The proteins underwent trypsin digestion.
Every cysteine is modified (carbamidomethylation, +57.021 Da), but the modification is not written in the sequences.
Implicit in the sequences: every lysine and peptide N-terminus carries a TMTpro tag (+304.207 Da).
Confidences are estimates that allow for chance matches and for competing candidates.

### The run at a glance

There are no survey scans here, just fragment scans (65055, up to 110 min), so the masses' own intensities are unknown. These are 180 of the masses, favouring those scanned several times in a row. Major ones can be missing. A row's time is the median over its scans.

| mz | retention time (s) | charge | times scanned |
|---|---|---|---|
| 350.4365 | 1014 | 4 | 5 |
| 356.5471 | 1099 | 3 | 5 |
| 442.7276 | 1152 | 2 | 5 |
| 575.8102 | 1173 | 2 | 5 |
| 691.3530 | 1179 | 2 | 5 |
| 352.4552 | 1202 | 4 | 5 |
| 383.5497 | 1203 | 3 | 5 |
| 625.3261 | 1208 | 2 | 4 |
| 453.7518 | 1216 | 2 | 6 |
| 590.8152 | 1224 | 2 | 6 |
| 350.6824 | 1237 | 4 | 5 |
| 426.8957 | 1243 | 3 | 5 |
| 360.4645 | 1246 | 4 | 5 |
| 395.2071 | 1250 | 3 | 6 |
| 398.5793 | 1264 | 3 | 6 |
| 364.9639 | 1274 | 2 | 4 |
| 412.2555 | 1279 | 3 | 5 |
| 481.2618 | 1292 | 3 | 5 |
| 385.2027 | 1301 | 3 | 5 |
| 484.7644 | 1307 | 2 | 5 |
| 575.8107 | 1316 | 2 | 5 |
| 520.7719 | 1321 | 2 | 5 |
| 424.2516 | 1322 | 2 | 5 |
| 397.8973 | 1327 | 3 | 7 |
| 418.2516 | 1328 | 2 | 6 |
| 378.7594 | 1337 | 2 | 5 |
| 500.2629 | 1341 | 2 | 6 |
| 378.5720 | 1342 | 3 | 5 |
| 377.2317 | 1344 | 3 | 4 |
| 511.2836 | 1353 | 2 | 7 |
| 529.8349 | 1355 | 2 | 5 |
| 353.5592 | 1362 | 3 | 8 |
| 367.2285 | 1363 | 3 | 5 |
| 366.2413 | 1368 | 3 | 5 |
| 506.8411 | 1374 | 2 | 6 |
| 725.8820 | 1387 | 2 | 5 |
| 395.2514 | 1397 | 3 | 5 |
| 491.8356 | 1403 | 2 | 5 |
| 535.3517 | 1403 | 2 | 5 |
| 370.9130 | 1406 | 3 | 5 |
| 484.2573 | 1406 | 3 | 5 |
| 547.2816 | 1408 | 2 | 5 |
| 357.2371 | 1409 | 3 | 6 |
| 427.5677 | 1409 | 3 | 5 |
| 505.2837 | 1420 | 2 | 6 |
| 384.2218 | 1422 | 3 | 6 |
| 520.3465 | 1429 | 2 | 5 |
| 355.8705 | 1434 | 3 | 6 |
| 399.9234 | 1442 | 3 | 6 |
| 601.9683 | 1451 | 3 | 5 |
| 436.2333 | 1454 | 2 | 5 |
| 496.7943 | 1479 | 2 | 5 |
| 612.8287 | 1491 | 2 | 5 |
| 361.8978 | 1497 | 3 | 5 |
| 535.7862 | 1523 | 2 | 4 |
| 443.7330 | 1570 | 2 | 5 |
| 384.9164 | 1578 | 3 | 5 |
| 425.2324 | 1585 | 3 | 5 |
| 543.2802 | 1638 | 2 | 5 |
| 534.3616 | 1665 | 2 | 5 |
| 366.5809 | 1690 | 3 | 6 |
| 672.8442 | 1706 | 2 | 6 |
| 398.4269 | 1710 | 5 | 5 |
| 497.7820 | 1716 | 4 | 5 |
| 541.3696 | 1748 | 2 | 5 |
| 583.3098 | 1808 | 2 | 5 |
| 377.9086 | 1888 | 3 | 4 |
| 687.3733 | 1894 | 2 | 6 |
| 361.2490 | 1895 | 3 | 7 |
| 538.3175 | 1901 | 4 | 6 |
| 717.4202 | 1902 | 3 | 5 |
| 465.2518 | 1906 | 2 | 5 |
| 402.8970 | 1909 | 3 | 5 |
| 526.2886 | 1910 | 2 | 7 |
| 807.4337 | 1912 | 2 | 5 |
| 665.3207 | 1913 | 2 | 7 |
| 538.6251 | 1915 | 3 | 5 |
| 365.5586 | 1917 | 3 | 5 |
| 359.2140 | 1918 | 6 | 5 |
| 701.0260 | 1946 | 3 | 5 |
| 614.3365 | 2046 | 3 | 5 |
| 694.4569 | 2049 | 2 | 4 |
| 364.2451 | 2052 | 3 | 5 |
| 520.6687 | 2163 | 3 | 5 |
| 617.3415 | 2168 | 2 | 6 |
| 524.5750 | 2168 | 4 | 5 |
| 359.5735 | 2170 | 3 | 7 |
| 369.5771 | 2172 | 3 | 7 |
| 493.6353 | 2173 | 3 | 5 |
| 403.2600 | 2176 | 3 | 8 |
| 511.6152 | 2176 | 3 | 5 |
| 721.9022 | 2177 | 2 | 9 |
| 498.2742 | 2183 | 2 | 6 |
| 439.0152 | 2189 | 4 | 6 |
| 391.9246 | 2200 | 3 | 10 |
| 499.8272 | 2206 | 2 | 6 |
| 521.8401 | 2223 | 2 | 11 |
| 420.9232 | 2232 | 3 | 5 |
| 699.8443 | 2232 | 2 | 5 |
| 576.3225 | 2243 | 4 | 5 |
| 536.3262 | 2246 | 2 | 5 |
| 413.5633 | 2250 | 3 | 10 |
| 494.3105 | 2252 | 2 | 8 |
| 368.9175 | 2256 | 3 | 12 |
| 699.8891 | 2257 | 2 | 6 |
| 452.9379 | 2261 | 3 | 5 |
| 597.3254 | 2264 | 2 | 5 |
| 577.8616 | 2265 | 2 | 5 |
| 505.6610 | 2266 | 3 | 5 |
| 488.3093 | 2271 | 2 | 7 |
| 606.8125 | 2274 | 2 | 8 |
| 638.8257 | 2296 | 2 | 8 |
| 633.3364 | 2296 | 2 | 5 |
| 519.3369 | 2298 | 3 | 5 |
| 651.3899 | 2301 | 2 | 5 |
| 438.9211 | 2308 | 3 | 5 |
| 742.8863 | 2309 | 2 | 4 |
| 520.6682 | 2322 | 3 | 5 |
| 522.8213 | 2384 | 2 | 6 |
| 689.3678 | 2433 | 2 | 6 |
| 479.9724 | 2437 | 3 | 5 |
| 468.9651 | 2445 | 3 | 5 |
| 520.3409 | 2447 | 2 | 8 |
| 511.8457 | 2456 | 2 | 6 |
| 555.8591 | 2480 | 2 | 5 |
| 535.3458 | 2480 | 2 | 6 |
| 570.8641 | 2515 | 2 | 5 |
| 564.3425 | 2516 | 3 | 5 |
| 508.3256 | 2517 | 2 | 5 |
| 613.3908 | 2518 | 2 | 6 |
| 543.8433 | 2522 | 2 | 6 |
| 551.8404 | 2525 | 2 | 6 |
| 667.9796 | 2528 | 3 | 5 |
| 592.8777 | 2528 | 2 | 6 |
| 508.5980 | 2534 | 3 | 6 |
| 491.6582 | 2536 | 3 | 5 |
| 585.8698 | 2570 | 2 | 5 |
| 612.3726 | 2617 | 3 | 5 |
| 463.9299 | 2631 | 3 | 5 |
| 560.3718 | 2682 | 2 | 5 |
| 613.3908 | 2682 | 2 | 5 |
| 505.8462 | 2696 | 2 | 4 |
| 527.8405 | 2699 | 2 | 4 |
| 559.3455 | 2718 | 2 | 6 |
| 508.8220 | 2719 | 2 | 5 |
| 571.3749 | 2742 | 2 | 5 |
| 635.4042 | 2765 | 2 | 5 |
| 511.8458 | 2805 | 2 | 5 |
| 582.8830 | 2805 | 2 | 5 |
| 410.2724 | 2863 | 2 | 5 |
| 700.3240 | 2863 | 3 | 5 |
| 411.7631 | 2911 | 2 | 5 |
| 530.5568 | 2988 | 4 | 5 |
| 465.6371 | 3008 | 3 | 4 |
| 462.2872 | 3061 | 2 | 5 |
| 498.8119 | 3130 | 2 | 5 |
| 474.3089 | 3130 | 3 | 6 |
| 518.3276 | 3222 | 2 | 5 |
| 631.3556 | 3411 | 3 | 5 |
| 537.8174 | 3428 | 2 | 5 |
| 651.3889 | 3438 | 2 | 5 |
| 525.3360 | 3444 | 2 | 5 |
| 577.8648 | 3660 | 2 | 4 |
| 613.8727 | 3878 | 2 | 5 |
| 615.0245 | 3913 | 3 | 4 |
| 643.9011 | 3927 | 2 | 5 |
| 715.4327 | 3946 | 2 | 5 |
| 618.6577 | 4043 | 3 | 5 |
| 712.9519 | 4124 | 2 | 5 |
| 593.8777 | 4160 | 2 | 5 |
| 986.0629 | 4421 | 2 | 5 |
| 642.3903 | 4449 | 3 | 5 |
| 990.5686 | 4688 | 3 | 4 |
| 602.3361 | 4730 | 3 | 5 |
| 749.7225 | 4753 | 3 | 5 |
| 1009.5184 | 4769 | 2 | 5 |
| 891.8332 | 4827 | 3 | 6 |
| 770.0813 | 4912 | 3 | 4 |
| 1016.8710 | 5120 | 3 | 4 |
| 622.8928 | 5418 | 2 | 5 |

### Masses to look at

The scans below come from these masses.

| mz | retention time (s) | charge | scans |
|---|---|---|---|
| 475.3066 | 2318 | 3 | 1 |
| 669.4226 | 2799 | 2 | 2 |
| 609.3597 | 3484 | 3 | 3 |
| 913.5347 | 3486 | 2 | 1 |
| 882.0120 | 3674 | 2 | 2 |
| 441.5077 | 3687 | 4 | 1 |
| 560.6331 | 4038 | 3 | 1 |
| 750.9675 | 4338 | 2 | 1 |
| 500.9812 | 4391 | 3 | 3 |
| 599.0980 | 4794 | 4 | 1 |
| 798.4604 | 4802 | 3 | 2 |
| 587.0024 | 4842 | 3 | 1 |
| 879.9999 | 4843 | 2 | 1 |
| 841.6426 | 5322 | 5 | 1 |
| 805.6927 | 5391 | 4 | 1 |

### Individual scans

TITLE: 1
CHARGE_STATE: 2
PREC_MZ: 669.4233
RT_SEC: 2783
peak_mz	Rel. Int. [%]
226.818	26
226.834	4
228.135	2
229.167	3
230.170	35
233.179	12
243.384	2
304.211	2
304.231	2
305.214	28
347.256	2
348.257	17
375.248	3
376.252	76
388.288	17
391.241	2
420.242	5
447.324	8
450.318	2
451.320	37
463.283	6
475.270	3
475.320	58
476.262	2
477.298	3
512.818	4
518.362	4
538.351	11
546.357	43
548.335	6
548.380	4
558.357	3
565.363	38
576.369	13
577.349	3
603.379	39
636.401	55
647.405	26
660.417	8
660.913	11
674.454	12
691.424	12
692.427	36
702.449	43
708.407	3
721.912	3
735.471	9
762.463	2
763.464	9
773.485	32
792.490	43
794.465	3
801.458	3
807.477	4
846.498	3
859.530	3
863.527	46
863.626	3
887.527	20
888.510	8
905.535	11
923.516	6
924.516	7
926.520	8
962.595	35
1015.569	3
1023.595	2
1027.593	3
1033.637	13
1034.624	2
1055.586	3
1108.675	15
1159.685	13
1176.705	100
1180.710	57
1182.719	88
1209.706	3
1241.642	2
Peak assignments: 451.320 (y1), 565.363 (y2), 636.401 (y3), 735.471 (y4), 792.490 (y5), 863.527 (y6), 962.595 (y7), 376.252 (b1), 475.320 (b2), 546.357 (b3), 603.379 (b4), 702.449 (b5), 773.485 (b6), 887.527 (b7), 548.335 (y2-NH3), 846.498 (y6-NH3), 348.257 (a1), 447.324 (a2), 518.362 (a3), 674.454 (a5), 859.530 (a7), 660.417 (prec-H2O++), 660.913 (prec-NH3++), 228.135 (internal-VAG), 305.214 (whole tag)
Assignment: AVAGVANK
Conf.: almost certain
Looks chimeric with: ASLAPGSK [z=2] - 463.283 (b2), 538.351 (y2), 576.369 (b3), 647.405 (b4), 692.427 (y4), 763.464 (y5), 888.510 (b7)

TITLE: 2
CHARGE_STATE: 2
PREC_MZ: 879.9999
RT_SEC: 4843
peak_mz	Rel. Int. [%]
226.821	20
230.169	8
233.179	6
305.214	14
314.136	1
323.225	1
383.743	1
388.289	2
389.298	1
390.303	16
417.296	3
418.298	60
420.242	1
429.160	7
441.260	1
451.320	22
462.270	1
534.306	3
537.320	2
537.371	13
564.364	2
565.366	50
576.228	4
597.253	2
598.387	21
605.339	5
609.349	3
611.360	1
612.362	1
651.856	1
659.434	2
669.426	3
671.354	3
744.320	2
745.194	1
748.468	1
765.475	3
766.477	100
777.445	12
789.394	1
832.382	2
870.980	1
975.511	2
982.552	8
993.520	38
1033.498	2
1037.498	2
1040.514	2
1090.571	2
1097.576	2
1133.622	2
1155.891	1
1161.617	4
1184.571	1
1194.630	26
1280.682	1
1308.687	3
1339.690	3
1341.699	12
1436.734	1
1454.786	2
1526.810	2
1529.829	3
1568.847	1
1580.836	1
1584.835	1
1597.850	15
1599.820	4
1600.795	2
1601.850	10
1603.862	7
Peak assignments: 451.320 (y1), 598.387 (y2), 669.426 (y3), 766.477 (y4), 441.260 (y5++), 982.552 (y6), 1097.576 (y7), 1194.630 (y8), 1341.699 (y9), 671.354 (y9++), 418.298 (b1), 565.366 (b2), 777.445 (b4), 993.520 (b6), 1090.571 (b7), 1161.617 (b8), 1308.687 (b9), 748.468 (y4-H2O), 975.511 (b6-H2O), 390.303 (a1), 537.371 (a2), 1133.622 (a8), 1280.682 (a9), 314.136 (internal-PDT), 429.160 (internal-PDTD), 597.253 (internal-PDTDPA), 305.214 (whole tag)
Assignment: LFPDTDPAFK
Conf.: almost certain

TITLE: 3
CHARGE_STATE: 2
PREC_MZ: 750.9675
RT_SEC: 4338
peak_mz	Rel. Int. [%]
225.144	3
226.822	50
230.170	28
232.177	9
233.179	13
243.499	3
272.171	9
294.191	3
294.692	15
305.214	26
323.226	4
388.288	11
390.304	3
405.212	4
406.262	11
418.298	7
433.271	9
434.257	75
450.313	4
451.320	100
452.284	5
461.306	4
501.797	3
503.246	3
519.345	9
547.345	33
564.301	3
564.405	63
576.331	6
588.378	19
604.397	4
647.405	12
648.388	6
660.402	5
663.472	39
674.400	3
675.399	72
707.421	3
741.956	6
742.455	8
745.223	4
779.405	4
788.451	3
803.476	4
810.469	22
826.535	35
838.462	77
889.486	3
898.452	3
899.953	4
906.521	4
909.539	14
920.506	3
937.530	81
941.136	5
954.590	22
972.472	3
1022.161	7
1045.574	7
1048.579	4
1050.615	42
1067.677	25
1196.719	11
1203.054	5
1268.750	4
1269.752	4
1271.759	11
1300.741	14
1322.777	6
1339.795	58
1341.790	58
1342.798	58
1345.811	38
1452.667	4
Peak assignments: 451.320 (y1), 564.405 (y2), 663.472 (y3), 826.535 (y4), 954.590 (y5), 1067.677 (y6), 434.257 (b1), 547.345 (b2), 675.399 (b3), 838.462 (b4), 937.530 (b5), 1050.615 (b6), 920.506 (b5-NH3), 406.262 (a1), 519.345 (a2), 647.405 (a3), 810.469 (a4), 909.539 (a5), 741.956 (prec-H2O++), 742.455 (prec-NH3++), 405.212 (internal-LQY), 305.214 (whole tag)
Assignment: ELQYVLK
Conf.: almost certain

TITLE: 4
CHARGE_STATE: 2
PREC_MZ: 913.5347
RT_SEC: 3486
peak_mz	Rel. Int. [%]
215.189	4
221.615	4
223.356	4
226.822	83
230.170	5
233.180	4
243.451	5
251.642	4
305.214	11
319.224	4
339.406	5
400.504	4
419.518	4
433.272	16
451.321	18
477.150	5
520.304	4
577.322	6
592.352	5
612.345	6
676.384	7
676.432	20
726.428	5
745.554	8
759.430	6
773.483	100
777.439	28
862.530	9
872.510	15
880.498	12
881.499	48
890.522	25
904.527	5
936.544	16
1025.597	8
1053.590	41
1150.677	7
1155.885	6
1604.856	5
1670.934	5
Peak assignments: 451.321 (y1), 676.432 (y3), 773.483 (y4), 936.544 (y5), 1150.677 (y7), 433.272 (b1), 520.304 (b2), 577.322 (b3), 676.384 (b4), 777.439 (b5), 890.522 (b6), 1053.590 (b7), 759.430 (b5-H2O), 872.510 (b6-H2O), 862.530 (a6), 1025.597 (a7), 904.527 (prec-H2O++), 305.214 (whole tag)
Assignment: QSGVTIYPPQK
Conf.: almost certain

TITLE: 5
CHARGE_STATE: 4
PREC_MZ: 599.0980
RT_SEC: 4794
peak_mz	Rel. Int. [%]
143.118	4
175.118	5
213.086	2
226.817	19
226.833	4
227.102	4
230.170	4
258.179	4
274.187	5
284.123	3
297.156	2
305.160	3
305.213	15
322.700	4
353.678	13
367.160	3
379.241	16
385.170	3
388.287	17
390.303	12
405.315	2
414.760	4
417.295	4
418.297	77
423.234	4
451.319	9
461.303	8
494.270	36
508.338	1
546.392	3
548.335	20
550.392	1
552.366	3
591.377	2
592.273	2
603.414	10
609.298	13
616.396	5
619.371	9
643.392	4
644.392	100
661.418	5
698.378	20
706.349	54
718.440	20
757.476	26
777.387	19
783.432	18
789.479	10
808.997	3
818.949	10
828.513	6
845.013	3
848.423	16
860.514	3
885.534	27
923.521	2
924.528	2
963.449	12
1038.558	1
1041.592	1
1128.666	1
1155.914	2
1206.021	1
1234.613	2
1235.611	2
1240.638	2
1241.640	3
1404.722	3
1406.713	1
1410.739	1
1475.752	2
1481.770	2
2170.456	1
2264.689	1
Peak assignments: 175.118 (y1), 423.234 (y3), 494.270 (y4), 609.298 (y5), 706.349 (y6), 353.678 (y6++), 777.387 (y7), 848.423 (y8), 963.449 (y9), 698.378 (y10++), 783.432 (y12++), 818.949 (y13++), 418.297 (b1), 644.392 (b3), 757.476 (b4), 828.513 (b5), 885.534 (b6), 808.997 (b10++), 305.160 (y2-NH3), 592.273 (y5-NH3), 390.303 (a1), 616.396 (a3), 213.086 (internal-PD), 227.102 (internal-PE), 284.123 (internal-APD), 385.170 (internal-PDAT), 546.392 (internal-IK), 548.335 (internal-KD), 603.414 (internal-GIK), 619.371 (internal-KDA), 661.418 (internal-IKD), 718.440 (internal-GIKD), 305.213 (whole tag)
Assignment: IPELAGIKDAAPDATFR
Conf.: almost certain

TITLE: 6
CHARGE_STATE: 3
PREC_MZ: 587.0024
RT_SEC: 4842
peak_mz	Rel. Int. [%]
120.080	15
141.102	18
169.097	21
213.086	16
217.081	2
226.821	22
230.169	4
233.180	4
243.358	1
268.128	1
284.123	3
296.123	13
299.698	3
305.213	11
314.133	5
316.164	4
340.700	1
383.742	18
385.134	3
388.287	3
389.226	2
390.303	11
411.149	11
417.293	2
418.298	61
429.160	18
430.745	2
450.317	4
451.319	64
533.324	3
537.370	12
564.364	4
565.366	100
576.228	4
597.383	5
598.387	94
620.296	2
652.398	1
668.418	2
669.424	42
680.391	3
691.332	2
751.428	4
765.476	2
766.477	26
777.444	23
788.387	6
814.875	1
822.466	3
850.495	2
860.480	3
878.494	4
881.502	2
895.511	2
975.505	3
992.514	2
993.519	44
Same neutral mass as scan 2, at another charge and at about the same time. Recurring here: scan 2's b1, b2, b4, b6, y1, y2, y3 and y4.
Peak assignments: 451.319 (y1), 598.387 (y2), 299.698 (y2++), 669.424 (y3), 766.477 (y4), 383.742 (y4++), 881.502 (y5), 418.298 (b1), 565.366 (b2), 777.444 (b4), 878.494 (b5), 993.519 (b6), 652.398 (y3-NH3), 860.480 (b5-H2O), 975.505 (b6-H2O), 390.303 (a1), 537.370 (a2), 850.495 (a5), 141.102 (internal-PA-CO), 169.097 (internal-PA), 213.086 (internal-PD), 217.081 (internal-DT), 284.123 (internal-DPA), 296.123 (internal-PDT-H2O), 314.133 (internal-PDT), 316.164 (internal-PAF), 429.160 (internal-PDTD), 120.080 (immonium F), 305.213 (whole tag)
Assignment: LFPDTDPAFK
Conf.: almost certain
Looks chimeric with: DLFAAFPATAGSER [z=3] - 533.324 (b2), 620.296 (y6), 680.391 (b3), 691.332 (y7), 751.428 (b4), 788.387 (y8), 822.466 (b5)

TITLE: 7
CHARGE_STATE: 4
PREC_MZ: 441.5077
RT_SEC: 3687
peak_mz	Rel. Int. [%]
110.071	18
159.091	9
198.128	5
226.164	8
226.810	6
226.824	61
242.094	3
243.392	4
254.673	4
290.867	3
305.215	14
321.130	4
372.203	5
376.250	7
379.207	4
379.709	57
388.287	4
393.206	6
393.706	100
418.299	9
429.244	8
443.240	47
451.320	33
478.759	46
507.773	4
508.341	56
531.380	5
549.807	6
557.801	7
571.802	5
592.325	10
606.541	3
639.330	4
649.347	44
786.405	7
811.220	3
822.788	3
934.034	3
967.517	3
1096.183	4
Peak assignments: 451.320 (y1), 226.164 (y1++), 508.341 (y2), 254.673 (y2++), 376.250 (b1), 592.325 (b3), 649.347 (b4), 786.405 (b5), 393.706 (b5++), 443.240 (b6++), 478.759 (b7++), 571.802 (b8++), 110.071 (immonium H), 159.091 (immonium W), 305.215 (whole tag)
Assignment: ATDGHVAWLGK
Conf.: almost certain

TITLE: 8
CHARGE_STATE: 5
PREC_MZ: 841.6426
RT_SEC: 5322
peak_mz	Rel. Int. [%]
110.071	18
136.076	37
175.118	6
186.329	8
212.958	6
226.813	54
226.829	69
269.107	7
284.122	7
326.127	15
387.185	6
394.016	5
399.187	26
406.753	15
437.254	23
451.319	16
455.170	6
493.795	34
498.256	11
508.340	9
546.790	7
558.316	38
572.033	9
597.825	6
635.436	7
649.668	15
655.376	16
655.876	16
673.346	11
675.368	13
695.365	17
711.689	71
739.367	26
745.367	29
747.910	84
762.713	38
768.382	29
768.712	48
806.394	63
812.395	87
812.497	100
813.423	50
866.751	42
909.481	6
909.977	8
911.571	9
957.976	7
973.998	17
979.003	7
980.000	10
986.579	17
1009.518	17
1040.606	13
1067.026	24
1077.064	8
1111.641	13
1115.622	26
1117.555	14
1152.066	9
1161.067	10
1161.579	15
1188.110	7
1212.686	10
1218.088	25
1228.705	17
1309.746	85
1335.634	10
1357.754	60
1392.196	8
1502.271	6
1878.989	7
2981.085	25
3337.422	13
Peak assignments: 175.118 (y1), 812.497 (y7), 406.753 (y7++), 911.571 (y8), 1040.606 (y9), 1111.641 (y10), 1212.686 (y11), 1309.746 (y12), 655.376 (y12++), 695.365 (b4), 546.790 (b7++), 675.368 (b9++), 909.481 (b13++), 973.998 (b14++), 649.668 (b14+++), 1009.518 (b15++), 673.346 (b15+++), 1067.026 (b16++), 711.689 (b16+++), 1117.555 (b17++), 745.367 (b17+++), 1161.067 (b18++), 1218.088 (b19++), 812.395 (b19+++), 866.751 (b20+++), 1152.066 (b18-H2O++), 399.187 (internal-PTAE), 498.256 (internal-PTAEV), 110.071 (immonium H), 136.076 (immonium Y), 655.876 (y12++ isotope), 909.977 (b13++ isotope), 1161.579 (b18++ isotope)
Assignment: FAGDLFHTRPLEEEADTSNYALIPTAEVPLTNLVR
Conf.: almost certain

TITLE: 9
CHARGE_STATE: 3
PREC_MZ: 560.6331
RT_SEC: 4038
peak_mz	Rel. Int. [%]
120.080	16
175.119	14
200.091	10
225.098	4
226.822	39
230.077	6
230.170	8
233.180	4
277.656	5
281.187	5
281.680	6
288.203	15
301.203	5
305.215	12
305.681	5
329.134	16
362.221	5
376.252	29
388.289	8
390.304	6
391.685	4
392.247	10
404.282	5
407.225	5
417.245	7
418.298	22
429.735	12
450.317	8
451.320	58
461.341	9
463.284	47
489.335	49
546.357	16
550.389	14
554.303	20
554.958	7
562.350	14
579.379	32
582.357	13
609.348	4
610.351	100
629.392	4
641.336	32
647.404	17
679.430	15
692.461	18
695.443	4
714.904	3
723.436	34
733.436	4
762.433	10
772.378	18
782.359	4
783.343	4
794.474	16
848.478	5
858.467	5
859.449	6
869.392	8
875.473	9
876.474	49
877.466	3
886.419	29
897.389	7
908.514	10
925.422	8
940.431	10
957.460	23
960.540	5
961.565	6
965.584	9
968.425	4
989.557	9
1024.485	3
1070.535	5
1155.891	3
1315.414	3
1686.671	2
Peak assignments: 175.119 (y1), 288.203 (y2), 417.245 (y3), 554.303 (y4), 277.656 (y4++), 641.336 (y5), 772.378 (y6), 886.419 (y7), 957.460 (y8), 1070.535 (y9), 392.247 (b1), 463.284 (b2), 610.351 (b3), 723.436 (b4), 794.474 (b5), 908.514 (b6), 869.392 (y7-NH3), 940.431 (y8-NH3), 582.357 (a3), 695.443 (a4), 554.958 (prec-NH3+++), 225.098 (internal-SH), 120.080 (immonium F), 305.215 (whole tag)
Assignment: SAFLANMSHEIR
Conf.: almost certain

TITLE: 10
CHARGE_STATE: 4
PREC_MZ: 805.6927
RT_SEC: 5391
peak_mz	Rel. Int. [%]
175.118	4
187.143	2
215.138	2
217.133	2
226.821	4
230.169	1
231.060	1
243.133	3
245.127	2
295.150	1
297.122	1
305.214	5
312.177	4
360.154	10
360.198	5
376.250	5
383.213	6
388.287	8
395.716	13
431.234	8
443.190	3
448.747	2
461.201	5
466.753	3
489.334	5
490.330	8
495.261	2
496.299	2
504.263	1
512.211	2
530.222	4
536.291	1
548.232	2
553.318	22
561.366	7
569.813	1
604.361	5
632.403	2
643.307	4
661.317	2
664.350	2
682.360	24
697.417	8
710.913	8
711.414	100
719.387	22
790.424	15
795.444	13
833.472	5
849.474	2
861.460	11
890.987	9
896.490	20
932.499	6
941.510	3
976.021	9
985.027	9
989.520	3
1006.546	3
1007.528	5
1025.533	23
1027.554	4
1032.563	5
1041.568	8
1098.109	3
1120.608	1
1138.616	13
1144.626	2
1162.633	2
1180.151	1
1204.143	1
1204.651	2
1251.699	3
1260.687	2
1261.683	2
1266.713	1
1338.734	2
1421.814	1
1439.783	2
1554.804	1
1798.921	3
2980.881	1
Peak assignments: 175.118 (y1), 312.177 (y2), 383.213 (y3), 496.299 (y4), 553.318 (y5), 682.360 (y6), 795.444 (y7), 896.490 (y8), 448.747 (y8++), 1025.533 (y9), 1138.616 (y10), 569.813 (y10++), 1251.699 (y11), 1338.734 (y12), 1439.783 (y13), 1554.804 (y14), 1798.921 (y16), 1144.626 (y18++), 1180.151 (y19++), 376.250 (b1), 489.334 (b2), 604.361 (b3), 719.387 (b4), 790.424 (b5), 861.460 (b6), 932.499 (b7), 989.520 (b8), 1421.814 (b9), 711.414 (b9++), 833.472 (b11++), 890.987 (b12++), 941.510 (b13++), 985.027 (b14++), 1041.568 (b15++), 1098.109 (b16++), 1162.633 (b17++), 295.150 (y2-NH3), 536.291 (y5-NH3), 664.350 (y6-H2O), 1007.528 (y9-H2O), 504.263 (y9-H2O++), 1120.608 (y10-H2O), 976.021 (b14-H2O++), 1032.563 (b15-H2O++), 1204.143 (b18-H2O++), 1204.651 (b18-NH3++), 1260.687 (b19-H2O++), 187.143 (internal-TL-CO), 215.138 (internal-TL), 217.133 (internal-PF-CO), 231.060 (internal-DD), 243.133 (internal-LE), 245.127 (internal-PF), 360.154 (internal-PFD), 461.201 (internal-PFDT), 490.330 (internal-GK), 548.232 (internal-PFDTS), 561.366 (internal-AGK), 632.403 (internal-AAGK), 661.317 (internal-PFDTSL), 305.214 (whole tag)
Assignment: AIDDAAAGKPFDTSLLETLEGLAHR
Conf.: almost certain

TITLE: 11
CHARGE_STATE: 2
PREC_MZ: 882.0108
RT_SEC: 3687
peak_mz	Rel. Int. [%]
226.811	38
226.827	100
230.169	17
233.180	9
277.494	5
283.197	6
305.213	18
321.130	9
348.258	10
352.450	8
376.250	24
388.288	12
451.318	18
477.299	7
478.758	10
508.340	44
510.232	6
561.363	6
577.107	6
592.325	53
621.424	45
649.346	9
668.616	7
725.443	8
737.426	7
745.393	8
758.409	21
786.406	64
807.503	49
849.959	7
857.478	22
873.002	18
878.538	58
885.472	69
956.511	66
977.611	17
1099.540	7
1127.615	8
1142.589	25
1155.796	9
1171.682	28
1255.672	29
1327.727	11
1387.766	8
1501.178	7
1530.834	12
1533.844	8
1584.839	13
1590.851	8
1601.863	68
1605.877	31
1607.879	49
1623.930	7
Same neutral mass as scan 7, at another charge and at about the same time. The peaks in common include that scan's b1, b3, b4, b5, b7++, y1 and y2.
Peak assignments: 451.318 (y1), 508.340 (y2), 621.424 (y3), 807.503 (y4), 878.538 (y5), 977.611 (y6), 1171.682 (y8), 1387.766 (y10), 376.250 (b1), 477.299 (b2), 592.325 (b3), 649.346 (b4), 786.406 (b5), 885.472 (b6), 956.511 (b7), 478.758 (b7++), 1142.589 (b8), 1255.672 (b9), 348.258 (a1), 758.409 (a5), 857.478 (a6), 873.002 (prec-H2O++), 305.213 (whole tag)
Assignment: ATDGHVAWLGK
Conf.: almost certain

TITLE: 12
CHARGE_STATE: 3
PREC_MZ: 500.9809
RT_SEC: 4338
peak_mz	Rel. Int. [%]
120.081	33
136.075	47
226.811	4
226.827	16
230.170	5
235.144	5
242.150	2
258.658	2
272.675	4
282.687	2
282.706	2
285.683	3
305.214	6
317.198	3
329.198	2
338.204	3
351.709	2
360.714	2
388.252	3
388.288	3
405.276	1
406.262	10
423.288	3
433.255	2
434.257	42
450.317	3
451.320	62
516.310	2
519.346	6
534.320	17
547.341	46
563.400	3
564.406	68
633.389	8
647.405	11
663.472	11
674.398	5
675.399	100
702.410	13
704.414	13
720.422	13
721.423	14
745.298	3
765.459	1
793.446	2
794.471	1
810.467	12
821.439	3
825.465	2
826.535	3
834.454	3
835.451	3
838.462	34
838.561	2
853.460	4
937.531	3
The same neutral mass as scan 3, at another charge and at about the same time. Shared peaks include scan 3's b2, b3, b4, b5, y1, y2, y3 and y4.
Peak assignments: 451.320 (y1), 564.406 (y2), 282.706 (y2++), 663.472 (y3), 826.535 (y4), 434.257 (b1), 547.341 (b2), 675.399 (b3), 838.462 (b4), 937.531 (b5), 821.439 (b4-NH3), 406.262 (a1), 519.346 (a2), 647.405 (a3), 810.467 (a4), 242.150 (internal-LQ), 136.075 (immonium Y), 305.214 (whole tag)
Assignment: ELQYVLK
Conf.: almost certain

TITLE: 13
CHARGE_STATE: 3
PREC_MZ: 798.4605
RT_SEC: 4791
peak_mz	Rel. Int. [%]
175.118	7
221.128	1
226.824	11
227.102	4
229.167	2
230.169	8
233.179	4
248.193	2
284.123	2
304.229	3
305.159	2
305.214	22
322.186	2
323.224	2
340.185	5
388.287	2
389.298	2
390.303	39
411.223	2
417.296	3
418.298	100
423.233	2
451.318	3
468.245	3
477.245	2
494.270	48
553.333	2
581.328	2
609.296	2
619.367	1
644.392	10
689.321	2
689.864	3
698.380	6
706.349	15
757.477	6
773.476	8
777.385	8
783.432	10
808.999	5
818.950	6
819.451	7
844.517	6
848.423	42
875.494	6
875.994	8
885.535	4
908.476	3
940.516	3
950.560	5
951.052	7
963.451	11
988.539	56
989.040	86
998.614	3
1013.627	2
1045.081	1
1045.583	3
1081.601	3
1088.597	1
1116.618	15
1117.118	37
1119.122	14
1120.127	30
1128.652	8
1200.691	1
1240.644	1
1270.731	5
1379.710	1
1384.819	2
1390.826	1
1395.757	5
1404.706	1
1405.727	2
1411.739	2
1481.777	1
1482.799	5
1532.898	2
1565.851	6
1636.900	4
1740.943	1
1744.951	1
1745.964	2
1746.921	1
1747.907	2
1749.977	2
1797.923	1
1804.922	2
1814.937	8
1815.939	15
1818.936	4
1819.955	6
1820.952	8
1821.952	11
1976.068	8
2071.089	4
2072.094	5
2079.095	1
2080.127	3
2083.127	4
The same neutral mass as scan 5, in a different charge state and at about the same time. Shared peaks include scan 5's y5, y6, y7, y8, y9, y10++, y12++ and y13++.
Peak assignments: 175.118 (y1), 322.186 (y2), 423.233 (y3), 494.270 (y4), 609.296 (y5), 706.349 (y6), 777.385 (y7), 848.423 (y8), 963.451 (y9), 1395.757 (y10), 698.380 (y10++), 1565.851 (y12), 783.432 (y12++), 1636.900 (y13), 818.950 (y13++), 1749.977 (y14), 875.494 (y14++), 1976.068 (y16), 988.539 (y16++), 418.298 (b1), 644.392 (b3), 757.477 (b4), 885.535 (b6), 998.614 (b7), 773.476 (b9++), 808.999 (b10++), 844.517 (b11++), 950.560 (b13++), 305.159 (y2-NH3), 477.245 (y4-NH3), 689.321 (y6-NH3), 689.864 (y10-NH3++), 390.303 (a1), 227.102 (internal-PE), 284.123 (internal-APD), 340.185 (internal-PEL), 411.223 (internal-PELA), 468.245 (internal-PELAG), 581.328 (internal-PELAGI), 619.367 (internal-KDA), 305.214 (whole tag), 819.451 (y13++ isotope), 875.994 (y14++ isotope), 989.040 (y16++ isotope)
Assignment: IPELAGIKDAAPDATFR
Conf.: almost certain

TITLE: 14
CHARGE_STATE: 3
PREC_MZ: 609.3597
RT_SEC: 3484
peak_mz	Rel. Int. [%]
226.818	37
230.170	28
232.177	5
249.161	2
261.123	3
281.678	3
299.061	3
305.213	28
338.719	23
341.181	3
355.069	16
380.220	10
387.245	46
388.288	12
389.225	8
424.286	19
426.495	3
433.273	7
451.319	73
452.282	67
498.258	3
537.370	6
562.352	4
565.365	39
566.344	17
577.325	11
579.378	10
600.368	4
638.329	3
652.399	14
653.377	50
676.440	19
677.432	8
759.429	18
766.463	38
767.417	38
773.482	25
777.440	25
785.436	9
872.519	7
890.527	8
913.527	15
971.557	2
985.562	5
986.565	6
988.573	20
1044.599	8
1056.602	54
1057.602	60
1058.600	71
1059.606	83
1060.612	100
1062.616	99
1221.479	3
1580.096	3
Same neutral mass as scan 4, in a different charge state and at about the same time. Recurring here: that scan's b1, b3, b5, b6, y1 and y4.
Peak assignments: 451.319 (y1), 579.378 (y2), 338.719 (y3++), 773.482 (y4), 387.245 (y4++), 433.273 (b1), 577.325 (b3), 777.440 (b5), 890.527 (b6), 562.352 (y2-NH3), 281.678 (y2-NH3++), 759.429 (b5-H2O), 872.519 (b6-H2O), 305.213 (whole tag)
Assignment: QSGVTIYPPQK
Conf.: almost certain

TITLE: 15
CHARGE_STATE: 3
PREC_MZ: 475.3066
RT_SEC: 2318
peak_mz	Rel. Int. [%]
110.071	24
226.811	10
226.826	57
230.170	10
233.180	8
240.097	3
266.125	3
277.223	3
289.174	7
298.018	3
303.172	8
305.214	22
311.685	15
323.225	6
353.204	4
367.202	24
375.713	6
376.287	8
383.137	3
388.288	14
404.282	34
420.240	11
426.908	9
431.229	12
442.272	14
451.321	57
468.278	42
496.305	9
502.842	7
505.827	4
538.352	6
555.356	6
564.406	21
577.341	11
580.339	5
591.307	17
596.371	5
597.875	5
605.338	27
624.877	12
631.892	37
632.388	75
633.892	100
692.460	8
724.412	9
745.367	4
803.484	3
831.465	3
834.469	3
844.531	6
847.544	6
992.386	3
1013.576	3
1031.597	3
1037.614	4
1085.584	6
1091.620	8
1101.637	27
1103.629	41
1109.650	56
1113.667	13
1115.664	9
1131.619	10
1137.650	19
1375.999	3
Peak assignments: -
Assignment: unidentified

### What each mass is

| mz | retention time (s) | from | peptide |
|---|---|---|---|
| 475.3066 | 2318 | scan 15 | unknown |
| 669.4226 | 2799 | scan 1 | AVAGVANK |
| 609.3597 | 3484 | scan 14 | QSGVTIYPPQK |
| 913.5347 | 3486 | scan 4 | QSGVTIYPPQK |
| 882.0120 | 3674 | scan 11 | ATDGHVAWLGK |
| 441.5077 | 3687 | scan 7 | ATDGHVAWLGK |
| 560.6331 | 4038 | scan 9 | SAFLANMSHEIR |
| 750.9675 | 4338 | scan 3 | ELQYVLK |
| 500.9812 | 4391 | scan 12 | ELQYVLK |
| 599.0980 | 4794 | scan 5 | IPELAGIKDAAPDATFR |
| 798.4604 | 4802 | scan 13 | IPELAGIKDAAPDATFR |
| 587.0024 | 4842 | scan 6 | LFPDTDPAFK |
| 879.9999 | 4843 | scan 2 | LFPDTDPAFK |
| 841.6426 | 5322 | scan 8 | FAGDLFHTRPLEEEADTSNYALIPTAEVPLTNLVR |
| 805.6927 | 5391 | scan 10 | AIDDAAAGKPFDTSLLETLEGLAHR |